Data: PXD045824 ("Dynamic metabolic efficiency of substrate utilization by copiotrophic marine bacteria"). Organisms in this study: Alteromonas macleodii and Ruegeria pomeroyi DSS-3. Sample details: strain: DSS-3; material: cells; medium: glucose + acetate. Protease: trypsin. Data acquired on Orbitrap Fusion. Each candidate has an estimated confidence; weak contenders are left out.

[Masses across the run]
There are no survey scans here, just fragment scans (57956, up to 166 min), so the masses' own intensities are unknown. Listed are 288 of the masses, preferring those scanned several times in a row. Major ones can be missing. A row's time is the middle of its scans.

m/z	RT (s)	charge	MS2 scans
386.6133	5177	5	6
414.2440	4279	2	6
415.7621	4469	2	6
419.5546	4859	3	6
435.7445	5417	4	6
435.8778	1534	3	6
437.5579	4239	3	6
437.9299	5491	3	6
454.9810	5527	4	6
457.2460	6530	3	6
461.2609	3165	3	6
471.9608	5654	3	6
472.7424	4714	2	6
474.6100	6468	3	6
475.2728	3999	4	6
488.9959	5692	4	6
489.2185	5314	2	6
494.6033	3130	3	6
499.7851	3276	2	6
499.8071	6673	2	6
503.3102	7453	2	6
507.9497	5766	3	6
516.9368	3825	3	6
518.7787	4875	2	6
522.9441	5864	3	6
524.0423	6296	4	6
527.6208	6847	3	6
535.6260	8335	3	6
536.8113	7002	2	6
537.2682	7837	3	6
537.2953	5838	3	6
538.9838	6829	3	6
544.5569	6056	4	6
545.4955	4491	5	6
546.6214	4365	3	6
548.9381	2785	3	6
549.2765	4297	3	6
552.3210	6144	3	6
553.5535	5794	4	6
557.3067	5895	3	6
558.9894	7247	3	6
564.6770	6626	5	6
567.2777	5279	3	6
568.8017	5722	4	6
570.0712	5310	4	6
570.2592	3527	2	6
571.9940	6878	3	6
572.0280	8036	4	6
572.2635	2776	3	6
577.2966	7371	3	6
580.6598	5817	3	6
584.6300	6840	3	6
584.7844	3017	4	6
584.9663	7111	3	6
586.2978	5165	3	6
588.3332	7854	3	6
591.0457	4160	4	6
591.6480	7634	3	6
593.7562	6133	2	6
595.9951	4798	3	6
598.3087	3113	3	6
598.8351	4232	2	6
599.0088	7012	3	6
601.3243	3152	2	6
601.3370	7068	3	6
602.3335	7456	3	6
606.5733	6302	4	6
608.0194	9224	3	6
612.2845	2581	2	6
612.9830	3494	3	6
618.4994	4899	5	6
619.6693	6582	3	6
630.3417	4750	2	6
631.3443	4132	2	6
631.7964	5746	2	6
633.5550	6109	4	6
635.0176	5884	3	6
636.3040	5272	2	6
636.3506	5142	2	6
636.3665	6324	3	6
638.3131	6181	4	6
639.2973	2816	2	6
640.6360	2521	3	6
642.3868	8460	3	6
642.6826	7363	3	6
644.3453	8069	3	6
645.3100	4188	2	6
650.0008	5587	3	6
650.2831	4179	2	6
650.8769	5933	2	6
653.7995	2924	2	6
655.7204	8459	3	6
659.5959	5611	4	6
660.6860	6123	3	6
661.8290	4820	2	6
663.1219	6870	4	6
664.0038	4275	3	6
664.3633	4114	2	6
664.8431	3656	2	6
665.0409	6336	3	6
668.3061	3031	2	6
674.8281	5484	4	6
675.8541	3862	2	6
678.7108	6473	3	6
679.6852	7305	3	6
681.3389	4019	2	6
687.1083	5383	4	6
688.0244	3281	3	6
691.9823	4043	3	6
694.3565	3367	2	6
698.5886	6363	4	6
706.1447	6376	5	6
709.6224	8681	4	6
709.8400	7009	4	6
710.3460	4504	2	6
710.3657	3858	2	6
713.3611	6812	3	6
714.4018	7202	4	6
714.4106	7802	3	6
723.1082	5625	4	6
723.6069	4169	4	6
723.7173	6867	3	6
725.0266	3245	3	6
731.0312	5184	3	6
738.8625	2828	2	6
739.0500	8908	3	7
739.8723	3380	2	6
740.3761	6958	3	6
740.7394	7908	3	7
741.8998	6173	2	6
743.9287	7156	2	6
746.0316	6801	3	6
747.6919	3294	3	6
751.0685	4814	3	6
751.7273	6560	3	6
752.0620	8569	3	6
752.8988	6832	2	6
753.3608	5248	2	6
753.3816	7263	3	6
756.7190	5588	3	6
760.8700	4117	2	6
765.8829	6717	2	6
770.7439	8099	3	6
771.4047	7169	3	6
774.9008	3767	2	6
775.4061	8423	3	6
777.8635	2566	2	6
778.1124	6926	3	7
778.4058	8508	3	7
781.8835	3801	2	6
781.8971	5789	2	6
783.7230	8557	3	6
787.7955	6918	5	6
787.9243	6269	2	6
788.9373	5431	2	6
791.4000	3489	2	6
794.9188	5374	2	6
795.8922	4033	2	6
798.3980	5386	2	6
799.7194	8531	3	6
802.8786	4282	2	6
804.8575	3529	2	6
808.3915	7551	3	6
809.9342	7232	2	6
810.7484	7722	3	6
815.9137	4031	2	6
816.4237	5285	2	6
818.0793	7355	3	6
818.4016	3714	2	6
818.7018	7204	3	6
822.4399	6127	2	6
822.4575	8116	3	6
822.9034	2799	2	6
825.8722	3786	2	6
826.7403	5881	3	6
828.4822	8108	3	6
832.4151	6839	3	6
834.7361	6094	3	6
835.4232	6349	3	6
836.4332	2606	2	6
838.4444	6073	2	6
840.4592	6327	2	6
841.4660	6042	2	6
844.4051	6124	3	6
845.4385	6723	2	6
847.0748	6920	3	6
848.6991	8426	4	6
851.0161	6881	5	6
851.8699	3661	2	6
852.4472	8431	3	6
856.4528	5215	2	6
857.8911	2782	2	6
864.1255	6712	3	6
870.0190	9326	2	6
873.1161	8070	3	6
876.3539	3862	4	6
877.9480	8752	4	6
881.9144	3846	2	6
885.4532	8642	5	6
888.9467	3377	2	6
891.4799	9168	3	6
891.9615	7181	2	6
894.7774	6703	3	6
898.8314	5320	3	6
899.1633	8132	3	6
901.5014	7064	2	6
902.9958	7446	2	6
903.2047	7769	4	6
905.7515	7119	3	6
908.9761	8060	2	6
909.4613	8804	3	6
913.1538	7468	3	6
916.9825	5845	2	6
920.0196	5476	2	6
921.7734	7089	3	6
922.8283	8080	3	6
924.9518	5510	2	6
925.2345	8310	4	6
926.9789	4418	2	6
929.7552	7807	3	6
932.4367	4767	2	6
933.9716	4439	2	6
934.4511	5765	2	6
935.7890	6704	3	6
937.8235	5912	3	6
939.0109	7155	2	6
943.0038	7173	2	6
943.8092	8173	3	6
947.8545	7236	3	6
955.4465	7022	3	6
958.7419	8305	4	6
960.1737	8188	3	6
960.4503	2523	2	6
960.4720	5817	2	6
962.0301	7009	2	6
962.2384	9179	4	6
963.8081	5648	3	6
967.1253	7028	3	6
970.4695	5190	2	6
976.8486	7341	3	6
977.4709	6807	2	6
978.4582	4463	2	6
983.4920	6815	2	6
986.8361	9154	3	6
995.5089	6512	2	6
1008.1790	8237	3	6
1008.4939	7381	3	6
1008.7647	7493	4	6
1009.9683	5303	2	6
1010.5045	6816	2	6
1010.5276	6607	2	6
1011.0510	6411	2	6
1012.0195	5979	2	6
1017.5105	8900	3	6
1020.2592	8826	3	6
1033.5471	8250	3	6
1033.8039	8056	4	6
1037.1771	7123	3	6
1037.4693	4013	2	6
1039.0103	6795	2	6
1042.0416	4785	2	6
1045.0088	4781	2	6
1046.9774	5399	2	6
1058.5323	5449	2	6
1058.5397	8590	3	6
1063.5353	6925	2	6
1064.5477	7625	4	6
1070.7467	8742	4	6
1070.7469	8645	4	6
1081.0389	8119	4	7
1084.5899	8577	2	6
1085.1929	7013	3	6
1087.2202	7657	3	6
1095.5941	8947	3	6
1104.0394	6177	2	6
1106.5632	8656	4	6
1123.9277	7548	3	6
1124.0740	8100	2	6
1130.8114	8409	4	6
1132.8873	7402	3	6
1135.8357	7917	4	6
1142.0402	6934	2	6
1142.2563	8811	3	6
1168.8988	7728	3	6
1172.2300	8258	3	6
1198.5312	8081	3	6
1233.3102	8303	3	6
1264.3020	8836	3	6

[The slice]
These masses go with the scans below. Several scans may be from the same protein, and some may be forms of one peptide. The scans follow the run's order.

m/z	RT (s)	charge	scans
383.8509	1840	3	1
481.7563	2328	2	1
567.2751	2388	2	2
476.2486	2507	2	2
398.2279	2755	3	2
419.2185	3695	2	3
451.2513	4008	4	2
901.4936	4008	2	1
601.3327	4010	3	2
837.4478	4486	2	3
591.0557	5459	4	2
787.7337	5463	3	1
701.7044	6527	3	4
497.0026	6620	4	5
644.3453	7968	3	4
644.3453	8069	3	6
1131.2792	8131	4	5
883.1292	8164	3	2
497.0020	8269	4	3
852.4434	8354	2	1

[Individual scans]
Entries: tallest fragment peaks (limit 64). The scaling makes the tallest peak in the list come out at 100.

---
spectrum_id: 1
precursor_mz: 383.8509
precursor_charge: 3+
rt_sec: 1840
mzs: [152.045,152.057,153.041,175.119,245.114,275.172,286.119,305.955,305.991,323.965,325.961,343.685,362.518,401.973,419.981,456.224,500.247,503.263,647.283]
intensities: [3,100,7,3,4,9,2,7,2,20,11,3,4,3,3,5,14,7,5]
Peaks accounted for: 275.172 y3; 362.518 prec-CH4SO+++; 500.247 b4; 503.263 y5; 647.283 b5
Likeliest peptide: VREDM(+15.99)PMGAK - 90%
Protein: Large ribosomal subunit protein uL5 (rplE, Q5LW46)

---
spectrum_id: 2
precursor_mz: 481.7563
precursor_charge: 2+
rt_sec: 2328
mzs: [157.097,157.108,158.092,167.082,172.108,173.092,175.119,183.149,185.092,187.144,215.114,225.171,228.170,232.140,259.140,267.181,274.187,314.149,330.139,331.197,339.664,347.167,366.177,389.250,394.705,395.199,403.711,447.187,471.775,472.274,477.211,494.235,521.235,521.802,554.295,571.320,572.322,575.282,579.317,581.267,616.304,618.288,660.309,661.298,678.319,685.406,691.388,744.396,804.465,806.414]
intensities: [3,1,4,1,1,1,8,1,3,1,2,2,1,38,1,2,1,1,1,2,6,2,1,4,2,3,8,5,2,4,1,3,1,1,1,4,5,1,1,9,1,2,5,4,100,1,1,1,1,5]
Peaks accounted for: 157.097 b2; 157.108 y1-H2O; 158.092 y1-NH3; 167.082 int(PS-H2O); 175.119 y1; 185.092 int(PS); 215.114 y2-NH3; 228.170 int(VK); 232.140 y2; 267.181 b3-H2O; 330.139 y3-NH3; 339.664 y6++; 347.167 y3; 395.199 y7-NH3++; 403.711 y7++; 447.187 int(PSFD); 477.211 y4-NH3; 494.235 y4; 581.267 y5; 660.309 y6-H2O; 661.298 y6-NH3; 678.319 y6; 806.414 y7
Likeliest peptide: GVKPSFDGR - 99%
Protein: Large ribosomal subunit protein uL5 (rplE, Q5LW46)

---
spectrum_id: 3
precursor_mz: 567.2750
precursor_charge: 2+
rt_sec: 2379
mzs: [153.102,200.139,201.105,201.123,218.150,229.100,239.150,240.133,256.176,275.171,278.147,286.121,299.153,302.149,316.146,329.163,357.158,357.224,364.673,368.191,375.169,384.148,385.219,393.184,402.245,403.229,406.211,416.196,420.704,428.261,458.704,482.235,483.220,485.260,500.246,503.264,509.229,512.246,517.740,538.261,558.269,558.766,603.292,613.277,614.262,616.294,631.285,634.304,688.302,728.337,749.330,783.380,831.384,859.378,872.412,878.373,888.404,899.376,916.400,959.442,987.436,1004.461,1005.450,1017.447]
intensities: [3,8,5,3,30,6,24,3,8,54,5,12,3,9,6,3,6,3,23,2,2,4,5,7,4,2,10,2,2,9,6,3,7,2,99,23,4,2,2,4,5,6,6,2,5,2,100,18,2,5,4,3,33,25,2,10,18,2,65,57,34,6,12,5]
Against scan 1, the neutral mass is about 16.00 Da lighter. The peaks in common include scan 1's b4, y3 and y5. Shifted by that mass: scan 1's b5 to 631.285.
Peaks accounted for: 200.139 y2-H2O; 201.105 int(MP-CO); 201.123 y2-NH3; 218.150 y2; 229.100 int(MP); 239.150 b2-NH3; 256.176 b2; 275.171 y3; 286.121 int(PMG); 316.146 b5++; 357.158 int(PMGA); 357.224 a3; 364.673 b6++; 368.191 b3-NH3; 375.169 y7++; 385.219 b3; 406.211 y4; 458.704 b8++; 482.235 b4-H2O; 483.220 b4-NH3; 500.246 b4; 503.264 y5; 509.229 y9-NH3++; 517.740 y9++; 558.269 prec-H2O++; 558.766 prec-NH3++; 603.292 a5; 613.277 b5-H2O; 614.262 b5-NH3; 631.285 b5; 634.304 y6; 728.337 b6; 749.330 y7; 831.384 a7; 859.378 b7; 878.373 y8; 888.404 a8; 899.376 b8-NH3; 916.400 b8; 959.442 a9; 987.436 b9; 1017.447 y9-NH3
Likeliest peptide: VREDMPMGAK - 99%
Protein: Large ribosomal subunit protein uL5 (rplE, Q5LW46)

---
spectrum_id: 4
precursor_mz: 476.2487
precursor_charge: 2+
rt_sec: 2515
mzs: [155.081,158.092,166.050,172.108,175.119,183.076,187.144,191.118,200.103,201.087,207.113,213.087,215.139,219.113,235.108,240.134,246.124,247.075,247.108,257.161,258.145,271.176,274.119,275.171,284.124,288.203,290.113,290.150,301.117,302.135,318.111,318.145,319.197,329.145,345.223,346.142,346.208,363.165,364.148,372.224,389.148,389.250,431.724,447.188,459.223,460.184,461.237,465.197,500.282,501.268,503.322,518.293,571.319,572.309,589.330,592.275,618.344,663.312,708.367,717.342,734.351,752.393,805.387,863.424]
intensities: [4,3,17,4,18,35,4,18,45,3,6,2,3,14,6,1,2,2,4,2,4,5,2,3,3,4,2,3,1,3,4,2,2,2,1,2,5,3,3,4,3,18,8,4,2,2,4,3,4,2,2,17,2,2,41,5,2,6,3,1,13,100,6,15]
Peaks accounted for: 158.092 y1-NH3; 172.108 a2; 175.119 y1; 183.076 b2-NH3; 187.144 int(TI-CO); 200.103 b2; 201.087 int(AE); 207.113 int(YA-CO); 215.139 int(TI); 235.108 int(YA); 271.176 y2-NH3; 284.124 int(AET-H2O); 288.203 y2; 302.135 int(AET); 346.142 b3-NH3; 363.165 b3; 364.148 int(YAE); 372.224 y3-NH3; 389.250 y3; 431.724 y7-H2O++; 465.197 int(YAET); 500.282 y4-H2O; 501.268 y4-NH3; 518.293 y4; 571.319 y5-H2O; 572.309 y5-NH3; 589.330 y5; 752.393 y6; 863.424 y7-NH3
Likeliest peptide: AQYAETIR - 99%
Protein: Large ribosomal subunit protein uL5 (rplE, Q5LW46)
Probably mixed in: FAAAMDAQK (2+, m/z 476.73): 219.113 b2; 275.171 y2; 290.150 b3; 346.208 y3; 461.237 y4; 592.275 y5; 663.312 y6; 734.351 y7; 805.387 y8

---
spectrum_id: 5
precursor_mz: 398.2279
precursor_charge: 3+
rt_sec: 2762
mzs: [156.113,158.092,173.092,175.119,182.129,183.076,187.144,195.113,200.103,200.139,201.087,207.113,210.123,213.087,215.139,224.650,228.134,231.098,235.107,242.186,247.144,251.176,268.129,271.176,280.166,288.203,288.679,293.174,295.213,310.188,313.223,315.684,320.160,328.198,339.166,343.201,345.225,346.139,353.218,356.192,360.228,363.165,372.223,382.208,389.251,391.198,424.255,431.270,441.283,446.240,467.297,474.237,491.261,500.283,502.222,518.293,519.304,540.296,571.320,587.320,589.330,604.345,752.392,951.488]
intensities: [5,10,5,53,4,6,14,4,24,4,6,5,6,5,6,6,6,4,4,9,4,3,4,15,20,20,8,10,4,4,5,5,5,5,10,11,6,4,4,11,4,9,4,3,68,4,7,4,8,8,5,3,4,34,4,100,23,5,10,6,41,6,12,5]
Compared with scan 4, this peptide measures about 241.18 Da heavier. Shared peaks include that scan's y1, y2, y3, y4, y5 and y6. Moved by the same mass: scan 4's b2 to 441.283 (b4 here), b3 to 604.345 (b5 here).
Peaks accounted for: 158.092 y1-NH3; 173.092 int(AE-CO); 175.119 y1; 183.076 int(AE-H2O); 187.144 int(TI-CO); 200.103 int(AQ); 200.139 int(KA); 201.087 int(AE); 207.113 int(YA-CO); 213.087 int(ET-H2O); 215.139 int(TI); 231.098 int(ET); 235.107 int(YA); 242.186 b2; 271.176 y2-NH3; 288.203 y2; 295.213 b3-H2O; 313.223 b3; 328.198 int(KAQ); 363.165 int(AQY); 372.223 y3-NH3; 389.251 y3; 424.255 b4-NH3; 441.283 b4; 491.261 int(KAQY); 500.283 y4-H2O; 518.293 y4; 540.296 y9++; 571.320 y5-H2O; 587.320 b5-NH3; 589.330 y5; 604.345 b5; 752.392 y6; 951.488 y8
Likeliest peptide: LKAQYAETIR - 99%
Protein: Large ribosomal subunit protein uL5 (rplE, Q5LW46)

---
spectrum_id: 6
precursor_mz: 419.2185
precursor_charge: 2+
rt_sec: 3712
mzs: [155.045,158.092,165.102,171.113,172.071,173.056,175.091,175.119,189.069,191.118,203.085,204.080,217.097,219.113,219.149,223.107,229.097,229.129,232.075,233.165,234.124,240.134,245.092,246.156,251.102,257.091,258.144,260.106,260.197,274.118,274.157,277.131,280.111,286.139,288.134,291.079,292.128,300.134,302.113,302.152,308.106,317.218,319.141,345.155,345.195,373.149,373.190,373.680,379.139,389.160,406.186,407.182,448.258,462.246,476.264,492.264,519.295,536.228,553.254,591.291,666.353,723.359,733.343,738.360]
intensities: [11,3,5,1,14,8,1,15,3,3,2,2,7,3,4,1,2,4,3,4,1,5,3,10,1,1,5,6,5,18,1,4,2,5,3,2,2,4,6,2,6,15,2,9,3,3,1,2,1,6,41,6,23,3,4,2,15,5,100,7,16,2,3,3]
Peaks accounted for: 155.045 b2-NH3; 172.071 b2; 260.106 int(AMG); 260.197 y2; 302.113 b3-NH3; 302.152 int(MGI); 317.218 y3; 319.141 b3; 373.149 b4-NH3; 373.190 int(AMGI); 448.258 y4; 519.295 y5
Likeliest peptide: GNFAMGIK - 99%
Protein: Large ribosomal subunit protein uL5 (rplE, Q5LW46)
Probably mixed in: DGLFC(+57.02)AR (2+, m/z 419.70): 173.056 b2; 175.119 y1; 246.156 y2; 286.139 b3; 406.186 y3; 553.254 y4; 723.359 y6

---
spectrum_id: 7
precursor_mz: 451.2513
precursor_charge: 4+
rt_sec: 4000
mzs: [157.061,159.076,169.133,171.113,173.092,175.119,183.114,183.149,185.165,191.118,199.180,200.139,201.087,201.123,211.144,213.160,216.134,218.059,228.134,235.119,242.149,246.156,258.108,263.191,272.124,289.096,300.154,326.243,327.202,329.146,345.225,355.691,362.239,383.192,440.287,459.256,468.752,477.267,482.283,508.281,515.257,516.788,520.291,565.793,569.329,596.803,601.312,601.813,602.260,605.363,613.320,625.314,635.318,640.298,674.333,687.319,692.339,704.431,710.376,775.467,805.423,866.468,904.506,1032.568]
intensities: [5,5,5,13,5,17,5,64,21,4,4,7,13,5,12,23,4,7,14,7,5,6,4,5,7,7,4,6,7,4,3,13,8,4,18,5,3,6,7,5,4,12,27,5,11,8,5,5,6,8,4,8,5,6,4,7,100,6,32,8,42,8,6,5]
Peaks accounted for: 185.165 a2; 213.160 b2; 258.108 int(GAE); 272.124 int(AEA); 289.096 int(C(+57.02)GA); 300.154 int(EAV); 326.243 b3; 327.202 int(VLN); 329.146 int(GAEA); 362.239 y3; 440.287 b4; 459.256 y4-H2O; 477.267 y4; 516.788 y10++; 596.803 y11++; 605.363 y5; 625.314 y12++; 704.431 y6; 775.467 y7; 904.506 y8; 1032.568 y10
Likeliest peptide: IVLNIGC(+57.02)GAEAVKDSKK - 99%
Protein: Large ribosomal subunit protein uL5 (rplE, Q5LW46)

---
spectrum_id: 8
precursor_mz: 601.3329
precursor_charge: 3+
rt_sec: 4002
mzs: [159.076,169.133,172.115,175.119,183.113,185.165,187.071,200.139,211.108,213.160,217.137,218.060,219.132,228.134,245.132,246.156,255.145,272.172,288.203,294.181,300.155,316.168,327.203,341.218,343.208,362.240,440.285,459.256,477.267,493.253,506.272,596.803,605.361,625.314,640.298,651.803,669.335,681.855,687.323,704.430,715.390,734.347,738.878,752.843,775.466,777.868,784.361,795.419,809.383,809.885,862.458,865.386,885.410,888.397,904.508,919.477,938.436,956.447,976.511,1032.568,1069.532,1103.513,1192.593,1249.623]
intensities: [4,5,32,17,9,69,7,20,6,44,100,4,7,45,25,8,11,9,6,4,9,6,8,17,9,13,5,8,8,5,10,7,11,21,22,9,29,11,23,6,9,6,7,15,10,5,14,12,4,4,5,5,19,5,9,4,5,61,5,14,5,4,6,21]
The same neutral mass as scan 7, in a different charge state and at about the same time. The peaks in common include scan 7's y4, y5, y6, y7, y8, y10, y11++ and y12++.
Peaks accounted for: 185.165 a2; 213.160 b2; 294.181 y5-H2O++; 300.155 int(EAV); 327.203 int(VLN); 341.218 int(LNI); 362.240 y3; 440.285 b4; 459.256 y4-H2O; 477.267 y4; 596.803 y11++; 605.361 y5; 625.314 y12++; 681.855 y13++; 704.430 y6; 738.878 y14++; 775.466 y7; 795.419 y15++; 904.508 y8; 1032.568 y10; 1192.593 y11; 1249.623 y12
Likeliest peptide: IVLNIGC(+57.02)GAEAVKDSKK - 99%
Protein: Large ribosomal subunit protein uL5 (rplE, Q5LW46)
Probably mixed in: MIATDYYAPR (2+, m/z 600.79): 175.119 y1; 245.132 b2; 272.172 y2; 316.168 b3; 343.208 y3; 506.272 y4; 669.335 y5; 784.361 y6; 885.410 y7; 956.447 y8; 1069.532 y9

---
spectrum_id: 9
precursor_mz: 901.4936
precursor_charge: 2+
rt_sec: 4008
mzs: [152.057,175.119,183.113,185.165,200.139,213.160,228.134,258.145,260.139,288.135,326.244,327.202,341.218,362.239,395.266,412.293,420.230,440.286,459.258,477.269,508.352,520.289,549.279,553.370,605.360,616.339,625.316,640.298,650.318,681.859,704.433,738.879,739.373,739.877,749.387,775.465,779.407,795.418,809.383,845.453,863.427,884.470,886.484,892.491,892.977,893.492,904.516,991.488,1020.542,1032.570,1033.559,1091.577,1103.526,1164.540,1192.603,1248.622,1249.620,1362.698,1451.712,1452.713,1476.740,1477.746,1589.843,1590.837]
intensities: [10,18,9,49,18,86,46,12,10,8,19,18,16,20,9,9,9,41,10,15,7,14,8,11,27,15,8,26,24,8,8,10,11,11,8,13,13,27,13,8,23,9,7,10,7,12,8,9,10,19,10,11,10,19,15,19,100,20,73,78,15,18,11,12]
The same neutral mass as scan 7, at another charge and at about the same time. The peaks in common include that scan's y3, y4, y5, y6, y7, y8, y10 and y12++.
Peaks accounted for: 185.165 a2; 200.139 int(LN-CO); 213.160 b2; 228.134 int(LN); 326.244 b3; 327.202 int(VLN); 341.218 int(LNI); 362.239 y3; 412.293 a4; 440.286 b4; 459.258 y4-H2O; 477.269 y4; 553.370 b5; 605.360 y5; 625.316 y12++; 681.859 y13++; 704.433 y6; 738.879 y14++; 775.465 y7; 795.418 y15++; 886.484 y8-H2O; 892.491 prec-H2O++; 892.977 prec-NH3++; 904.516 y8; 1032.570 y10; 1192.603 y11; 1249.620 y12; 1362.698 y13; 1476.740 y14; 1477.746 y14 M+1; 1589.843 y15; 1590.837 y15 M+1
Likeliest peptide: IVLNIGC(+57.02)GAEAVKDSKK - 99%
Protein: Large ribosomal subunit protein uL5 (rplE, Q5LW46)

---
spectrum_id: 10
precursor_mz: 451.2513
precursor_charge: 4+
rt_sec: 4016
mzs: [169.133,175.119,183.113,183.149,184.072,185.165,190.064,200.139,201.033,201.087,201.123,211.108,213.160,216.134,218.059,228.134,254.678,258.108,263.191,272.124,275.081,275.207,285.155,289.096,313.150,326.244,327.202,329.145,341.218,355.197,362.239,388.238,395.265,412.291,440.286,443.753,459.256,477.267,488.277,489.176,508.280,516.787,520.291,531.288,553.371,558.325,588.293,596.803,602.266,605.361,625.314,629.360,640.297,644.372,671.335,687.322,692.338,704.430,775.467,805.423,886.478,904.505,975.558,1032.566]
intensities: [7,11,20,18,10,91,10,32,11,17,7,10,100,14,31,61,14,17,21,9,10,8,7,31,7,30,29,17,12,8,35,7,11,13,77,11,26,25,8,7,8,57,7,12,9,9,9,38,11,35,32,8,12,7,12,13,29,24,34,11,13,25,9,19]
Same precursor as scan 7 and at about the same time. Recurring here: scan 7's y5, y6, y7, y8, y10, y10++, y11++ and y12++.
Peaks accounted for: 185.165 a2; 190.064 int(GC(+57.02)-CO); 200.139 int(LN-CO); 201.087 int(AE); 213.160 b2; 216.134 int(SK); 218.059 int(GC(+57.02)); 228.134 int(LN); 258.108 int(GAE); 272.124 int(AEA); 275.081 int(GC(+57.02)G); 275.207 y2; 285.155 int(NIG); 289.096 int(C(+57.02)GA); 326.244 b3; 327.202 int(VLN); 329.145 int(GAEA); 341.218 int(LNI); 362.239 y3; 388.238 y7++; 412.291 a4; 440.286 b4; 443.753 y8-H2O++; 459.256 y4-H2O; 477.267 y4; 488.277 y9++; 516.787 y10++; 553.371 b5; 588.293 y11-NH3++; 596.803 y11++; 605.361 y5; 625.314 y12++; 704.430 y6; 775.467 y7; 904.505 y8; 1032.566 y10
Likeliest peptide: IVLNIGC(+57.02)GAEAVKDSKK - 99%
Protein: Large ribosomal subunit protein uL5 (rplE, Q5LW46)

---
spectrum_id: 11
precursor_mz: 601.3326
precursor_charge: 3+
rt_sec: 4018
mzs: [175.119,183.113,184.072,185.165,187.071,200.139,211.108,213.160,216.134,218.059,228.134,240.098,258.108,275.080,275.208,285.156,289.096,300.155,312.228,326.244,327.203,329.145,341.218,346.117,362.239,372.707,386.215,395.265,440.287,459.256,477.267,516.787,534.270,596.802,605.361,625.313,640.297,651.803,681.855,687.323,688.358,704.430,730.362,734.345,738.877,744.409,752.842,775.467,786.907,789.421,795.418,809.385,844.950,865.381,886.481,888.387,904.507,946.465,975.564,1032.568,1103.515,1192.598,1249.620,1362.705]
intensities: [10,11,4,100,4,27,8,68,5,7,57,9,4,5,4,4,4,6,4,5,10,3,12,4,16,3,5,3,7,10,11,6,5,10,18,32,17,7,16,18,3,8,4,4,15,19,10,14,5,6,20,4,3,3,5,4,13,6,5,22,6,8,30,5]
The same neutral mass as scan 7, in a different charge state and at about the same time. Recurring here: that scan's y5, y6, y7, y8, y10, y10++, y11++ and y12++.
Peaks accounted for: 185.165 a2; 200.139 int(LN-CO); 213.160 b2; 216.134 int(SK); 218.059 int(GC(+57.02)); 228.134 int(LN); 240.098 int(GAE-H2O); 258.108 int(GAE); 275.080 int(GC(+57.02)G); 275.208 y2; 285.156 int(NIG); 289.096 int(C(+57.02)GA); 300.155 int(EAV); 326.244 b3; 327.203 int(VLN); 329.145 int(GAEA); 341.218 int(LNI); 346.117 int(GC(+57.02)GA); 362.239 y3; 440.287 b4; 459.256 y4-H2O; 477.267 y4; 516.787 y10++; 596.802 y11++; 605.361 y5; 625.313 y12++; 681.855 y13++; 704.430 y6; 730.362 y14-NH3++; 738.877 y14++; 775.467 y7; 786.907 y15-NH3++; 795.418 y15++; 844.950 y16++; 904.507 y8; 1032.568 y10; 1192.598 y11; 1249.620 y12; 1362.705 y13
Likeliest peptide: IVLNIGC(+57.02)GAEAVKDSKK - 99%
Protein: Large ribosomal subunit protein uL5 (rplE, Q5LW46)

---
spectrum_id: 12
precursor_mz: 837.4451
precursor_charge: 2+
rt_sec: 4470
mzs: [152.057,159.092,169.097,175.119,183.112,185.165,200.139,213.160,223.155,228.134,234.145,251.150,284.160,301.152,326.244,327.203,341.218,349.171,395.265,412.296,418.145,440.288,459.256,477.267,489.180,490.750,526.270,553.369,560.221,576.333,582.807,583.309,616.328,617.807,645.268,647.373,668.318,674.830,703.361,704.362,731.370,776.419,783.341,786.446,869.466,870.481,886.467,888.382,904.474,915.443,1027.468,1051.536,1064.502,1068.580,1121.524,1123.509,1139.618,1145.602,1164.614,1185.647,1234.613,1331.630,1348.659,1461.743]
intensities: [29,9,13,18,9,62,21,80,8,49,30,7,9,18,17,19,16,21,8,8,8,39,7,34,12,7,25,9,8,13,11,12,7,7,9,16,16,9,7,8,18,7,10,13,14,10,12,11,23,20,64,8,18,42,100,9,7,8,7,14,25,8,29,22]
Relative to scan 9, this peptide measures about 128.10 Da lighter. Recurring here: that scan's b2, b3, b4 and b5. Shifted by that mass: scan 9's y3 to 234.145 (y2 here), y4 to 349.171 (y3 here), y5 to 477.267 (y4 here), y6 to 576.333 (y5 here), y7 to 647.373 (y6 here).
Peaks accounted for: 185.165 a2; 200.139 int(LN-CO); 213.160 b2; 228.134 int(LN); 234.145 y2; 326.244 b3; 327.203 int(VLN); 341.218 int(LNI); 349.171 y3; 440.288 b4; 459.256 y4-H2O; 477.267 y4; 553.369 b5; 576.333 y5; 617.807 y12++; 647.373 y6; 674.830 y13++; 731.370 y14++; 776.419 y7; 886.467 y9-H2O; 904.474 y9; 1064.502 y10; 1121.524 y11; 1234.613 y12; 1331.630 y13-NH3; 1348.659 y13; 1461.743 y14
Likeliest peptide: IVLNIGC(+57.02)GAEAVKDSK - 99%
Protein: Large ribosomal subunit protein uL5 (rplE, Q5LW46)

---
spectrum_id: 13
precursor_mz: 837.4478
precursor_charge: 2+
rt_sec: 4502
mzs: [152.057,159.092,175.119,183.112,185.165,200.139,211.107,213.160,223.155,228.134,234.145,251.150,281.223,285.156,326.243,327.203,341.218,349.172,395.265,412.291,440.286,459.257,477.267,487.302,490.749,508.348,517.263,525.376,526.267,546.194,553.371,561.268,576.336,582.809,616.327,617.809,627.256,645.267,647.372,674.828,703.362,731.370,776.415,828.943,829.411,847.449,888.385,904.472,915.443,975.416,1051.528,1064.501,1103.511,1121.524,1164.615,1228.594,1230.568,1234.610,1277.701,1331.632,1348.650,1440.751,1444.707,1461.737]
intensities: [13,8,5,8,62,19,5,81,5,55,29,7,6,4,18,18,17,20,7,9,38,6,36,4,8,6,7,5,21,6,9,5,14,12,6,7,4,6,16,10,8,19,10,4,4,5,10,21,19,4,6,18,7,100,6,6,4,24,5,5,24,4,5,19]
Same precursor as scan 12. Recurring here: scan 12's y10, y11, y12, y12++, y13, y13++, y14 and y14++.
Peaks accounted for: 185.165 a2; 200.139 int(LN-CO); 213.160 b2; 228.134 int(LN); 234.145 y2; 285.156 int(NIG); 326.243 b3; 327.203 int(VLN); 341.218 int(LNI); 349.172 y3; 412.291 a4; 440.286 b4; 459.257 y4-H2O; 477.267 y4; 525.376 a5; 553.371 b5; 561.268 y11++; 576.336 y5; 617.809 y12++; 647.372 y6; 674.828 y13++; 731.370 y14++; 776.415 y7; 847.449 y8; 904.472 y9; 1064.501 y10; 1103.511 y11-H2O; 1121.524 y11; 1234.610 y12; 1331.632 y13-NH3; 1348.650 y13; 1440.751 b14; 1444.707 y14-NH3; 1461.737 y14
Likeliest peptide: IVLNIGC(+57.02)GAEAVKDSK - 99%
Protein: Large ribosomal subunit protein uL5 (rplE, Q5LW46)

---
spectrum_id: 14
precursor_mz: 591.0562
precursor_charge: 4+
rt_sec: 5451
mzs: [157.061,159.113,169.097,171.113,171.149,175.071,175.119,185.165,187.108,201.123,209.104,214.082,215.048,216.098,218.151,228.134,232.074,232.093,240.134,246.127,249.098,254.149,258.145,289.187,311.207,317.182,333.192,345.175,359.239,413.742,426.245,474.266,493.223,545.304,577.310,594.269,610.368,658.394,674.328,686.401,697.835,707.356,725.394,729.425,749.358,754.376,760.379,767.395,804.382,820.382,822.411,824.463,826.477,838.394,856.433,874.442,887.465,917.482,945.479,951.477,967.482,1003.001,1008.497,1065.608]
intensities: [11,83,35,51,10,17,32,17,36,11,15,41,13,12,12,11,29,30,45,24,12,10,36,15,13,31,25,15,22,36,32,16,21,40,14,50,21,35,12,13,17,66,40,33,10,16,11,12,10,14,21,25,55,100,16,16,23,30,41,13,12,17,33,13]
Peaks accounted for: 171.113 b2; 201.123 y2-NH3; 218.151 y2; 240.134 b3-H2O; 258.145 b3; 289.187 y3; 426.245 y4; 610.368 y6; 725.394 y7; 822.411 y16-NH3++; 824.463 y8; 887.465 y17++; 967.482 y18++; 1003.001 y19++; 1065.608 y11
Likeliest peptide: GLSVAC(+57.02)LQSNHEGALVDAIHAAK - 99%
Protein: 3-dehydroquinate dehydratase (aroQ, Q5LRZ7)
Probably mixed in: SSGLMLTC(+57.02)WK (2+, m/z 591.79): 175.071 b2; 232.093 b3; 333.192 y2; 345.175 b4; 493.223 y3; 594.269 y4; 707.356 y5; 838.394 y6; 951.477 y7; 1008.497 y8

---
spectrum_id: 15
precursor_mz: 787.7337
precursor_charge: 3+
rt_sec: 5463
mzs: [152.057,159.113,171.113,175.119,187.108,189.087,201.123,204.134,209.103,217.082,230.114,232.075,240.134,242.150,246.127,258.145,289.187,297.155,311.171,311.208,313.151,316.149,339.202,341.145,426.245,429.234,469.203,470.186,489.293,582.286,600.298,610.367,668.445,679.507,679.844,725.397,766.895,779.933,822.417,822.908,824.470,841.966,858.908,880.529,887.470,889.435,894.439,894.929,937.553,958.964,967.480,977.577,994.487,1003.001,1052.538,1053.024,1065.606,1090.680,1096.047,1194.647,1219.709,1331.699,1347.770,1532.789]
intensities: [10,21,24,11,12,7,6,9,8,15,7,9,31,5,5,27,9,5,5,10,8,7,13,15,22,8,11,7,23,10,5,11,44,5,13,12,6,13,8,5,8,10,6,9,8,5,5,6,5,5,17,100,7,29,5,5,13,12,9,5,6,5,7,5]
The same neutral mass as scan 14, in a different charge state and at about the same time. The peaks in common include that scan's y4, y6, y7, y8, y11, y17++, y18++ and y19++.
Peaks accounted for: 171.113 b2; 201.123 y2-NH3; 240.134 b3-H2O; 242.150 int(GAL); 258.145 b3; 289.187 y3; 339.202 b4-H2O; 426.245 y4; 610.367 y6; 725.397 y7; 766.895 y15++; 822.417 y16-NH3++; 824.470 y8; 887.470 y17++; 937.553 y9; 958.964 y18-NH3++; 967.480 y18++; 994.487 y19-NH3++; 1003.001 y19++; 1052.538 y20++; 1065.606 y11; 1096.047 y21++; 1194.647 y12; 1331.699 y13; 1532.789 y15
Likeliest peptide: GLSVAC(+57.02)LQSNHEGALVDAIHAAK - 99%
Protein: 3-dehydroquinate dehydratase (aroQ, Q5LRZ7)

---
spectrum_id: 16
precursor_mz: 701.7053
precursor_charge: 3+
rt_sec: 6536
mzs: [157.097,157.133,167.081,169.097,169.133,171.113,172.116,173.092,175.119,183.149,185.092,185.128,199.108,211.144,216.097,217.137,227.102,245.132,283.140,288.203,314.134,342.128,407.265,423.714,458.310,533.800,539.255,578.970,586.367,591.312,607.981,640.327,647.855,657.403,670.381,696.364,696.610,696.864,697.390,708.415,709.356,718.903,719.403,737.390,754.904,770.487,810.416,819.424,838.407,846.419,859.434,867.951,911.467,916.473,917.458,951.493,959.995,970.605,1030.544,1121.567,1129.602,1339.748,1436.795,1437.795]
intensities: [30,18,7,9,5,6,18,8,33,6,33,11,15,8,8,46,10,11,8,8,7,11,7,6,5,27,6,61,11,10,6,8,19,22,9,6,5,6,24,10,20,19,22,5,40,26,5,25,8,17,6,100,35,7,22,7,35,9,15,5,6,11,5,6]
Peaks accounted for: 157.133 a2; 175.119 y1; 185.128 b2; 314.134 int(SPE); 342.128 int(PED); 533.800 y9++; 591.312 y10++; 607.981 y16+++; 640.327 y17+++; 647.855 y11++; 697.390 y12++; 708.415 y6; 754.904 y13++; 810.416 y14-H2O++; 819.424 y14++; 859.434 y15-NH3++; 867.951 y15++; 911.467 y16++; 959.995 y17++
Likeliest peptide: LAPSPEDVLDMARPVLSHR - 99%
Protein: ATPase, MoxR family (SPO0139, Q5LWU6)
Probably mixed in: MLNTILHGTPTDAPPLVIAHGLYGSGR (4+, m/z 701.12): 245.132 b2; 539.255 y5; 846.419 y8; 917.458 y9; 1030.544 y10; 1339.748 y13; 1436.795 y14

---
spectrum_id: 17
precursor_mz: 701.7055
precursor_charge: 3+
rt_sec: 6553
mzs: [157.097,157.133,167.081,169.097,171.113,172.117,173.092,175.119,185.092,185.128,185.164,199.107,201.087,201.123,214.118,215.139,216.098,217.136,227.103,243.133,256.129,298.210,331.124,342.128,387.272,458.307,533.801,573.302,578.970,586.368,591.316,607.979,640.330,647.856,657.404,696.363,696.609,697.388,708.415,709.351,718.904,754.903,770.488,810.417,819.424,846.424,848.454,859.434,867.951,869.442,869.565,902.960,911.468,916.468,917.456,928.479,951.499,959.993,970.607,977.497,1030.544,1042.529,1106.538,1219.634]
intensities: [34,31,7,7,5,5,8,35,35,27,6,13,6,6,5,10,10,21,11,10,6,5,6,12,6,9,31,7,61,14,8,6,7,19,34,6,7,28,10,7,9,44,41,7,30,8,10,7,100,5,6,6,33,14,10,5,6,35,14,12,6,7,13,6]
The same precursor as scan 16 and at about the same time. The peaks in common include that scan's y12++, y13++, y14++, y15++, y16++, y16+++, y17++ and y17+++.
Peaks accounted for: 157.097 int(PS-CO); 157.133 a2; 167.081 int(PS-H2O); 169.097 int(AP); 175.119 y1; 185.092 int(PS); 185.128 b2; 199.107 int(PE-CO); 201.123 int(LS); 227.103 int(PE); 256.129 int(APS); 342.128 int(PED); 533.801 y9++; 591.316 y10++; 607.979 y16+++; 640.330 y17+++; 647.856 y11++; 697.388 y12++; 708.415 y6; 754.903 y13++; 810.417 y14-H2O++; 819.424 y14++; 859.434 y15-NH3++; 867.951 y15++; 902.960 y16-NH3++; 911.468 y16++; 959.993 y17++
Likeliest peptide: LAPSPEDVLDMARPVLSHR - 99%
Protein: ATPase, MoxR family (SPO0139, Q5LWU6)
Probably mixed in: TNDEAGDGTTTATVLAQAIVR (3+, m/z 702.02): 216.098 b2; 331.124 b3; 387.272 y3; 458.307 y4; 586.368 y5; 657.404 y6; 770.488 y7; 970.607 y9

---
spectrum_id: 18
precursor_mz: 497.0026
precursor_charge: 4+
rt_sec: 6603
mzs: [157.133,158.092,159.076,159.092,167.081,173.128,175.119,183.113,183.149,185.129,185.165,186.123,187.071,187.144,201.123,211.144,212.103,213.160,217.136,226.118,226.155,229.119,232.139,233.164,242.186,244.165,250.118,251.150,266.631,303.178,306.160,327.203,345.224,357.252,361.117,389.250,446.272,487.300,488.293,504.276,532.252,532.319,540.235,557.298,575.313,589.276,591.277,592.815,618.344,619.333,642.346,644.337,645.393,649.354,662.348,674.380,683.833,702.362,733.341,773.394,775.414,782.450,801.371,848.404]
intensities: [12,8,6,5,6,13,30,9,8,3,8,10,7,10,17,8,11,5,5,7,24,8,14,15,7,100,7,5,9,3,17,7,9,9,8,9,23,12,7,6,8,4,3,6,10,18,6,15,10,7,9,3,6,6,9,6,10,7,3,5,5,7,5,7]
Peaks accounted for: 226.155 y2-H2O; 244.165 y2; 357.252 y3; 361.117 int(NDM); 488.293 y4; 619.333 y5; 642.346 b6; 683.833 b12++; 801.371 y13++; 848.404 y7
Likeliest peptide: AALKEEFGYKNDMMIPK - 90%
Protein: Large ribosomal subunit protein uL5 (rplE, Q5LW46)

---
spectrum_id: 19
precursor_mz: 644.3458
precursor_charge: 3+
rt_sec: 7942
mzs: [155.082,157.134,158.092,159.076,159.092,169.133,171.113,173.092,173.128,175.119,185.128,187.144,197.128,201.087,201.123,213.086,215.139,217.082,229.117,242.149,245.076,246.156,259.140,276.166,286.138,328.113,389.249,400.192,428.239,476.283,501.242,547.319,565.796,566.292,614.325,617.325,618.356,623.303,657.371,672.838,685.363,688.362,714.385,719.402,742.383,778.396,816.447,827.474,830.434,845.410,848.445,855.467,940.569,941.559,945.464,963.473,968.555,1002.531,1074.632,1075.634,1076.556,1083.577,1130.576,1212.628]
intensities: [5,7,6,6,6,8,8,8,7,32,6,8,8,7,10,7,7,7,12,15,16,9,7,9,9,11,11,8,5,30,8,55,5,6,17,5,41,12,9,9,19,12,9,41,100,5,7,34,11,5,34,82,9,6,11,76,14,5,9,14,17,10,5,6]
Peaks accounted for: 155.082 int(TA-H2O); 157.134 int(LA-CO); 158.092 y1-NH3; 159.076 int(AS); 171.113 int(GL); 173.092 int(TA); 173.128 int(SL-CO); 175.119 y1; 185.128 int(LA); 187.144 int(TL-CO); 197.128 int(TL-H2O); 201.123 int(SL); 215.139 int(TL); 217.082 int(DT); 229.117 int(ID); 242.149 int(LAG); 245.076 int(DE); 259.140 y2-NH3; 276.166 y2; 389.249 y3; 400.192 b4; 428.239 b9++; 476.283 y4; 501.242 b5; 547.319 y5; 614.325 b6; 618.356 y6; 657.371 a7; 685.363 b7; 714.385 a8; 719.402 y7; 742.383 b8; 827.474 a9; 830.434 y8-H2O; 848.445 y8; 855.467 b9; 945.464 y9-H2O; 963.473 y9; 968.555 b10; 1076.556 y10; 1083.577 b11; 1212.628 b12
Likeliest peptide: ARGDTLAGLIDETAASLTR - 99%
Protein: ATPase, MoxR family (SPO0139, Q5LWU6)

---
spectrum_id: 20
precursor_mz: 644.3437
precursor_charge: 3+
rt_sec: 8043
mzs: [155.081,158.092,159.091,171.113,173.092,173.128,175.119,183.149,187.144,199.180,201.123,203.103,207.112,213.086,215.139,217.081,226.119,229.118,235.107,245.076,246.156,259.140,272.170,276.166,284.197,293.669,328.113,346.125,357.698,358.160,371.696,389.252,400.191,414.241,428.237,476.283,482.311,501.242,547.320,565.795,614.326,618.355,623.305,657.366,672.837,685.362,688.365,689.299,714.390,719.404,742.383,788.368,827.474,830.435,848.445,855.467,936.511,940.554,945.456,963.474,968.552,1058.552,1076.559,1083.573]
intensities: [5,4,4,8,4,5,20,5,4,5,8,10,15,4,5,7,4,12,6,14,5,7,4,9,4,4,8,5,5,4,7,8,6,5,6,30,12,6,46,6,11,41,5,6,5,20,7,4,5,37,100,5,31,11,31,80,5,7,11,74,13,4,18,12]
The same precursor as scan 19, but 2 min later. Shared peaks include scan 19's y3, y4, y5, y6, y7, y8, y9 and y10.
Peaks accounted for: 155.081 int(TA-H2O); 158.092 y1-NH3; 171.113 int(GL); 173.092 int(TA); 173.128 int(SL-CO); 175.119 y1; 187.144 int(TL-CO); 201.123 int(SL); 215.139 int(TL); 217.081 int(DT); 229.118 int(ID); 245.076 int(DE); 259.140 y2-NH3; 276.166 y2; 284.197 int(GLI); 328.113 int(DET-H2O); 346.125 int(DET); 358.160 int(IDE); 371.696 b8++; 389.252 y3; 400.191 b4; 428.237 b9++; 476.283 y4; 501.242 b5; 547.320 y5; 614.326 b6; 618.355 y6; 657.366 a7; 685.362 b7; 714.390 a8; 719.404 y7; 742.383 b8; 827.474 a9; 830.435 y8-H2O; 848.445 y8; 855.467 b9; 940.554 a10; 945.456 y9-H2O; 963.474 y9; 968.552 b10; 1058.552 y10-H2O; 1076.559 y10; 1083.573 b11
Likeliest peptide: ARGDTLAGLIDETAASLTR - 99%
Protein: ATPase, MoxR family (SPO0139, Q5LWU6)

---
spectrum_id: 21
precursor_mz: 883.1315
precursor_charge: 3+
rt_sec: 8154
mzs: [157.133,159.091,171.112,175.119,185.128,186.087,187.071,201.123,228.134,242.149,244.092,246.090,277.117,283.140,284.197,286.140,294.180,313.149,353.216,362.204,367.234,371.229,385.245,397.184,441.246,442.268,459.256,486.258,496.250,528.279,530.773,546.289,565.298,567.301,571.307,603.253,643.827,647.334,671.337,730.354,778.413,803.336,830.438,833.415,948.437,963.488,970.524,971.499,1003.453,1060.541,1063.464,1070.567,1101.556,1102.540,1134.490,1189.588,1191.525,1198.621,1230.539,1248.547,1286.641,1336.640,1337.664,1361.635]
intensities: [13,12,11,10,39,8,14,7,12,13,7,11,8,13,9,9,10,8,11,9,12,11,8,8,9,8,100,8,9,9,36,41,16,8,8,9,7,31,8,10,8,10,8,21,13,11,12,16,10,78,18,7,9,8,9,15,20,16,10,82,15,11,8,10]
Peaks accounted for: none made
Likeliest peptide: none found
Some peaks fit a peptide that may have been co-isolated: IAVSLAEGTQMNAIGGADDWTSPGGTK (3+, m/z 883.09): 185.128 b2; 284.197 b3; 362.204 y4; 371.229 b4; 459.256 y5; 546.289 y6; 647.334 y7; 833.415 y8; 948.437 y9; 970.524 b10; 1063.464 y10; 1101.556 b11; 1191.525 y12; 1248.547 y13; 1286.641 b13; 1361.635 y14

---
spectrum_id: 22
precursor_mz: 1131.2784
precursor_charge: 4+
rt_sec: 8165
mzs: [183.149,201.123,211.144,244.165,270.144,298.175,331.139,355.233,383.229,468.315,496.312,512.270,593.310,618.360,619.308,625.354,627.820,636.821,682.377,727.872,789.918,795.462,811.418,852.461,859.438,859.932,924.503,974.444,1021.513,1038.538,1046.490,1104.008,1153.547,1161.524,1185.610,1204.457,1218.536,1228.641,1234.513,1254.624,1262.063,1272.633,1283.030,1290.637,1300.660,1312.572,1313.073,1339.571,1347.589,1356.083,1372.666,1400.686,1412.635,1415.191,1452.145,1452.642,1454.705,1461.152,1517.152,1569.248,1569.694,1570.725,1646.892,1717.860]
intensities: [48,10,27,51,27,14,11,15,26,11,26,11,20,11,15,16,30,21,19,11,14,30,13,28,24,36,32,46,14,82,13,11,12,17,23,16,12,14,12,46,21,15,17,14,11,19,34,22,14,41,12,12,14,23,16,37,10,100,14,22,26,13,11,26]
Peaks accounted for: none made
Likeliest peptide: not identified

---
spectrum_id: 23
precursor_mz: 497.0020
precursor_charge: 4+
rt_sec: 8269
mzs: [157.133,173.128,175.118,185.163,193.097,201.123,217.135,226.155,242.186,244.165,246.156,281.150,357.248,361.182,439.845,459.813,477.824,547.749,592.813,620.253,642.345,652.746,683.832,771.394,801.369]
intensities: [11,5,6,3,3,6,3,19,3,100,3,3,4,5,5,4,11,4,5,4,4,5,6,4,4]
Same precursor as scan 18, but 28 min later. The peaks in common include that scan's b6, b12++, y2, y3 and y13++.
Peaks accounted for: 226.155 y2-H2O; 242.186 int(LK); 244.165 y2; 357.248 y3; 642.345 b6; 683.832 b12++; 771.394 b7-H2O; 801.369 y13++
Likeliest peptide: AALKEEFGYKNDMMIPK - 90%
Protein: Large ribosomal subunit protein uL5 (rplE, Q5LW46)

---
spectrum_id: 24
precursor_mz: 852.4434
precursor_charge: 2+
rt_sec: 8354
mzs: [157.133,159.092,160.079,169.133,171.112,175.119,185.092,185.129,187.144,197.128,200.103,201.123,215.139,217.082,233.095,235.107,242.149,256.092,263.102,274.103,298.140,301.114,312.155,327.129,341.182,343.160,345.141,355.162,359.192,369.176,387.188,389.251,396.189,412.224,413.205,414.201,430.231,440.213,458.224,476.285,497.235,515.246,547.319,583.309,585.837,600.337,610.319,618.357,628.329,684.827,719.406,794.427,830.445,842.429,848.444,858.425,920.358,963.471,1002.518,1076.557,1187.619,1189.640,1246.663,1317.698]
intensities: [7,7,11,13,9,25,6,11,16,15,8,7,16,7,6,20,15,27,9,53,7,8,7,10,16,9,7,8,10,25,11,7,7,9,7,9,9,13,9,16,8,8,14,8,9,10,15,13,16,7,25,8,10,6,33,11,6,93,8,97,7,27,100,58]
Against scan 20, this peptide measures about 227.14 Da lighter. Recurring here: scan 20's y3, y4, y5, y6, y7, y8, y9 and y10. Moved by the same mass: scan 20's b5 to 274.103 (b3 here), b6 to 387.188 (b4 here), b7 to 458.224 (b5 here), b8 to 515.246 (b6 here), b9 to 628.329 (b7 here).
Peaks accounted for: 157.133 int(LA-CO); 171.112 int(GL); 175.119 y1; 185.129 int(LA); 187.144 int(TL-CO); 197.128 int(TL-H2O); 201.123 int(SL); 215.139 int(TL); 217.082 int(DT); 242.149 int(LAG); 256.092 b3-H2O; 274.103 b3; 359.192 a4; 369.176 b4-H2O; 387.188 b4; 389.251 y3; 430.231 a5; 440.213 b5-H2O; 458.224 b5; 476.285 y4; 497.235 b6-H2O; 515.246 b6; 547.319 y5; 600.337 a7; 610.319 b7-H2O; 618.357 y6; 628.329 b7; 719.406 y7; 848.444 y8; 963.471 y9; 1076.557 y10; 1189.640 y11; 1246.663 y12; 1317.698 y13
Likeliest peptide: GDTLAGLIDETAASLTR - 99%
Protein: ATPase, MoxR family (SPO0139, Q5LWU6)

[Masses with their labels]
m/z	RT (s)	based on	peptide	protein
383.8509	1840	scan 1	VREDM(+15.99)PMGAK	rplE
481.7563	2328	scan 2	GVKPSFDGR	rplE
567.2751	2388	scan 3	VREDMPMGAK	rplE
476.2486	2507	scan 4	AQYAETIR	rplE
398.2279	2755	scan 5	LKAQYAETIR	rplE
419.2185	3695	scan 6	GNFAMGIK	rplE
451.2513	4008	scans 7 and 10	IVLNIGC(+57.02)GAEAVKDSKK	rplE
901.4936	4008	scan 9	IVLNIGC(+57.02)GAEAVKDSKK	rplE
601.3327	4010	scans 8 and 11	IVLNIGC(+57.02)GAEAVKDSKK	rplE
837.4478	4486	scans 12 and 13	IVLNIGC(+57.02)GAEAVKDSK	rplE
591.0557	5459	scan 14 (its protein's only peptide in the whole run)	GLSVAC(+57.02)LQSNHEGALVDAIHAAK	aroQ (rests on one peptide)
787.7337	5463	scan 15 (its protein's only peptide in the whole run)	GLSVAC(+57.02)LQSNHEGALVDAIHAAK	aroQ (rests on one peptide)
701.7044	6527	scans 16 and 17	LAPSPEDVLDMARPVLSHR	ATPase, MoxR family (Q5LWU6)
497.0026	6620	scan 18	AALKEEFGYKNDMMIPK	rplE
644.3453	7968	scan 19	ARGDTLAGLIDETAASLTR	ATPase, MoxR family (Q5LWU6)
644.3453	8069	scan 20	ARGDTLAGLIDETAASLTR	ATPase, MoxR family (Q5LWU6)
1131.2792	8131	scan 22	not assigned	-
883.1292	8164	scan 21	not assigned	-
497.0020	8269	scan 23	AALKEEFGYKNDMMIPK	rplE
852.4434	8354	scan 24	GDTLAGLIDETAASLTR	ATPase, MoxR family (Q5LWU6)

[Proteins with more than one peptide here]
- Scans 1, 2, 3, 4, 5, 6, 7, 8, 9, 10, 11, 12, 13, 18 and 23: 8 peptides of Large ribosomal subunit protein uL5 (rplE, Q5LW46). These scans cover residues 11-37, 41-57, 87-96 and 124-140 of its 186 residues.
- Scans 16, 17, 19, 20 and 24: 3 peptides of ATPase, MoxR family (SPO0139, Q5LWU6). These scans cover residues 285-303 and 312-330 of its 335 residues.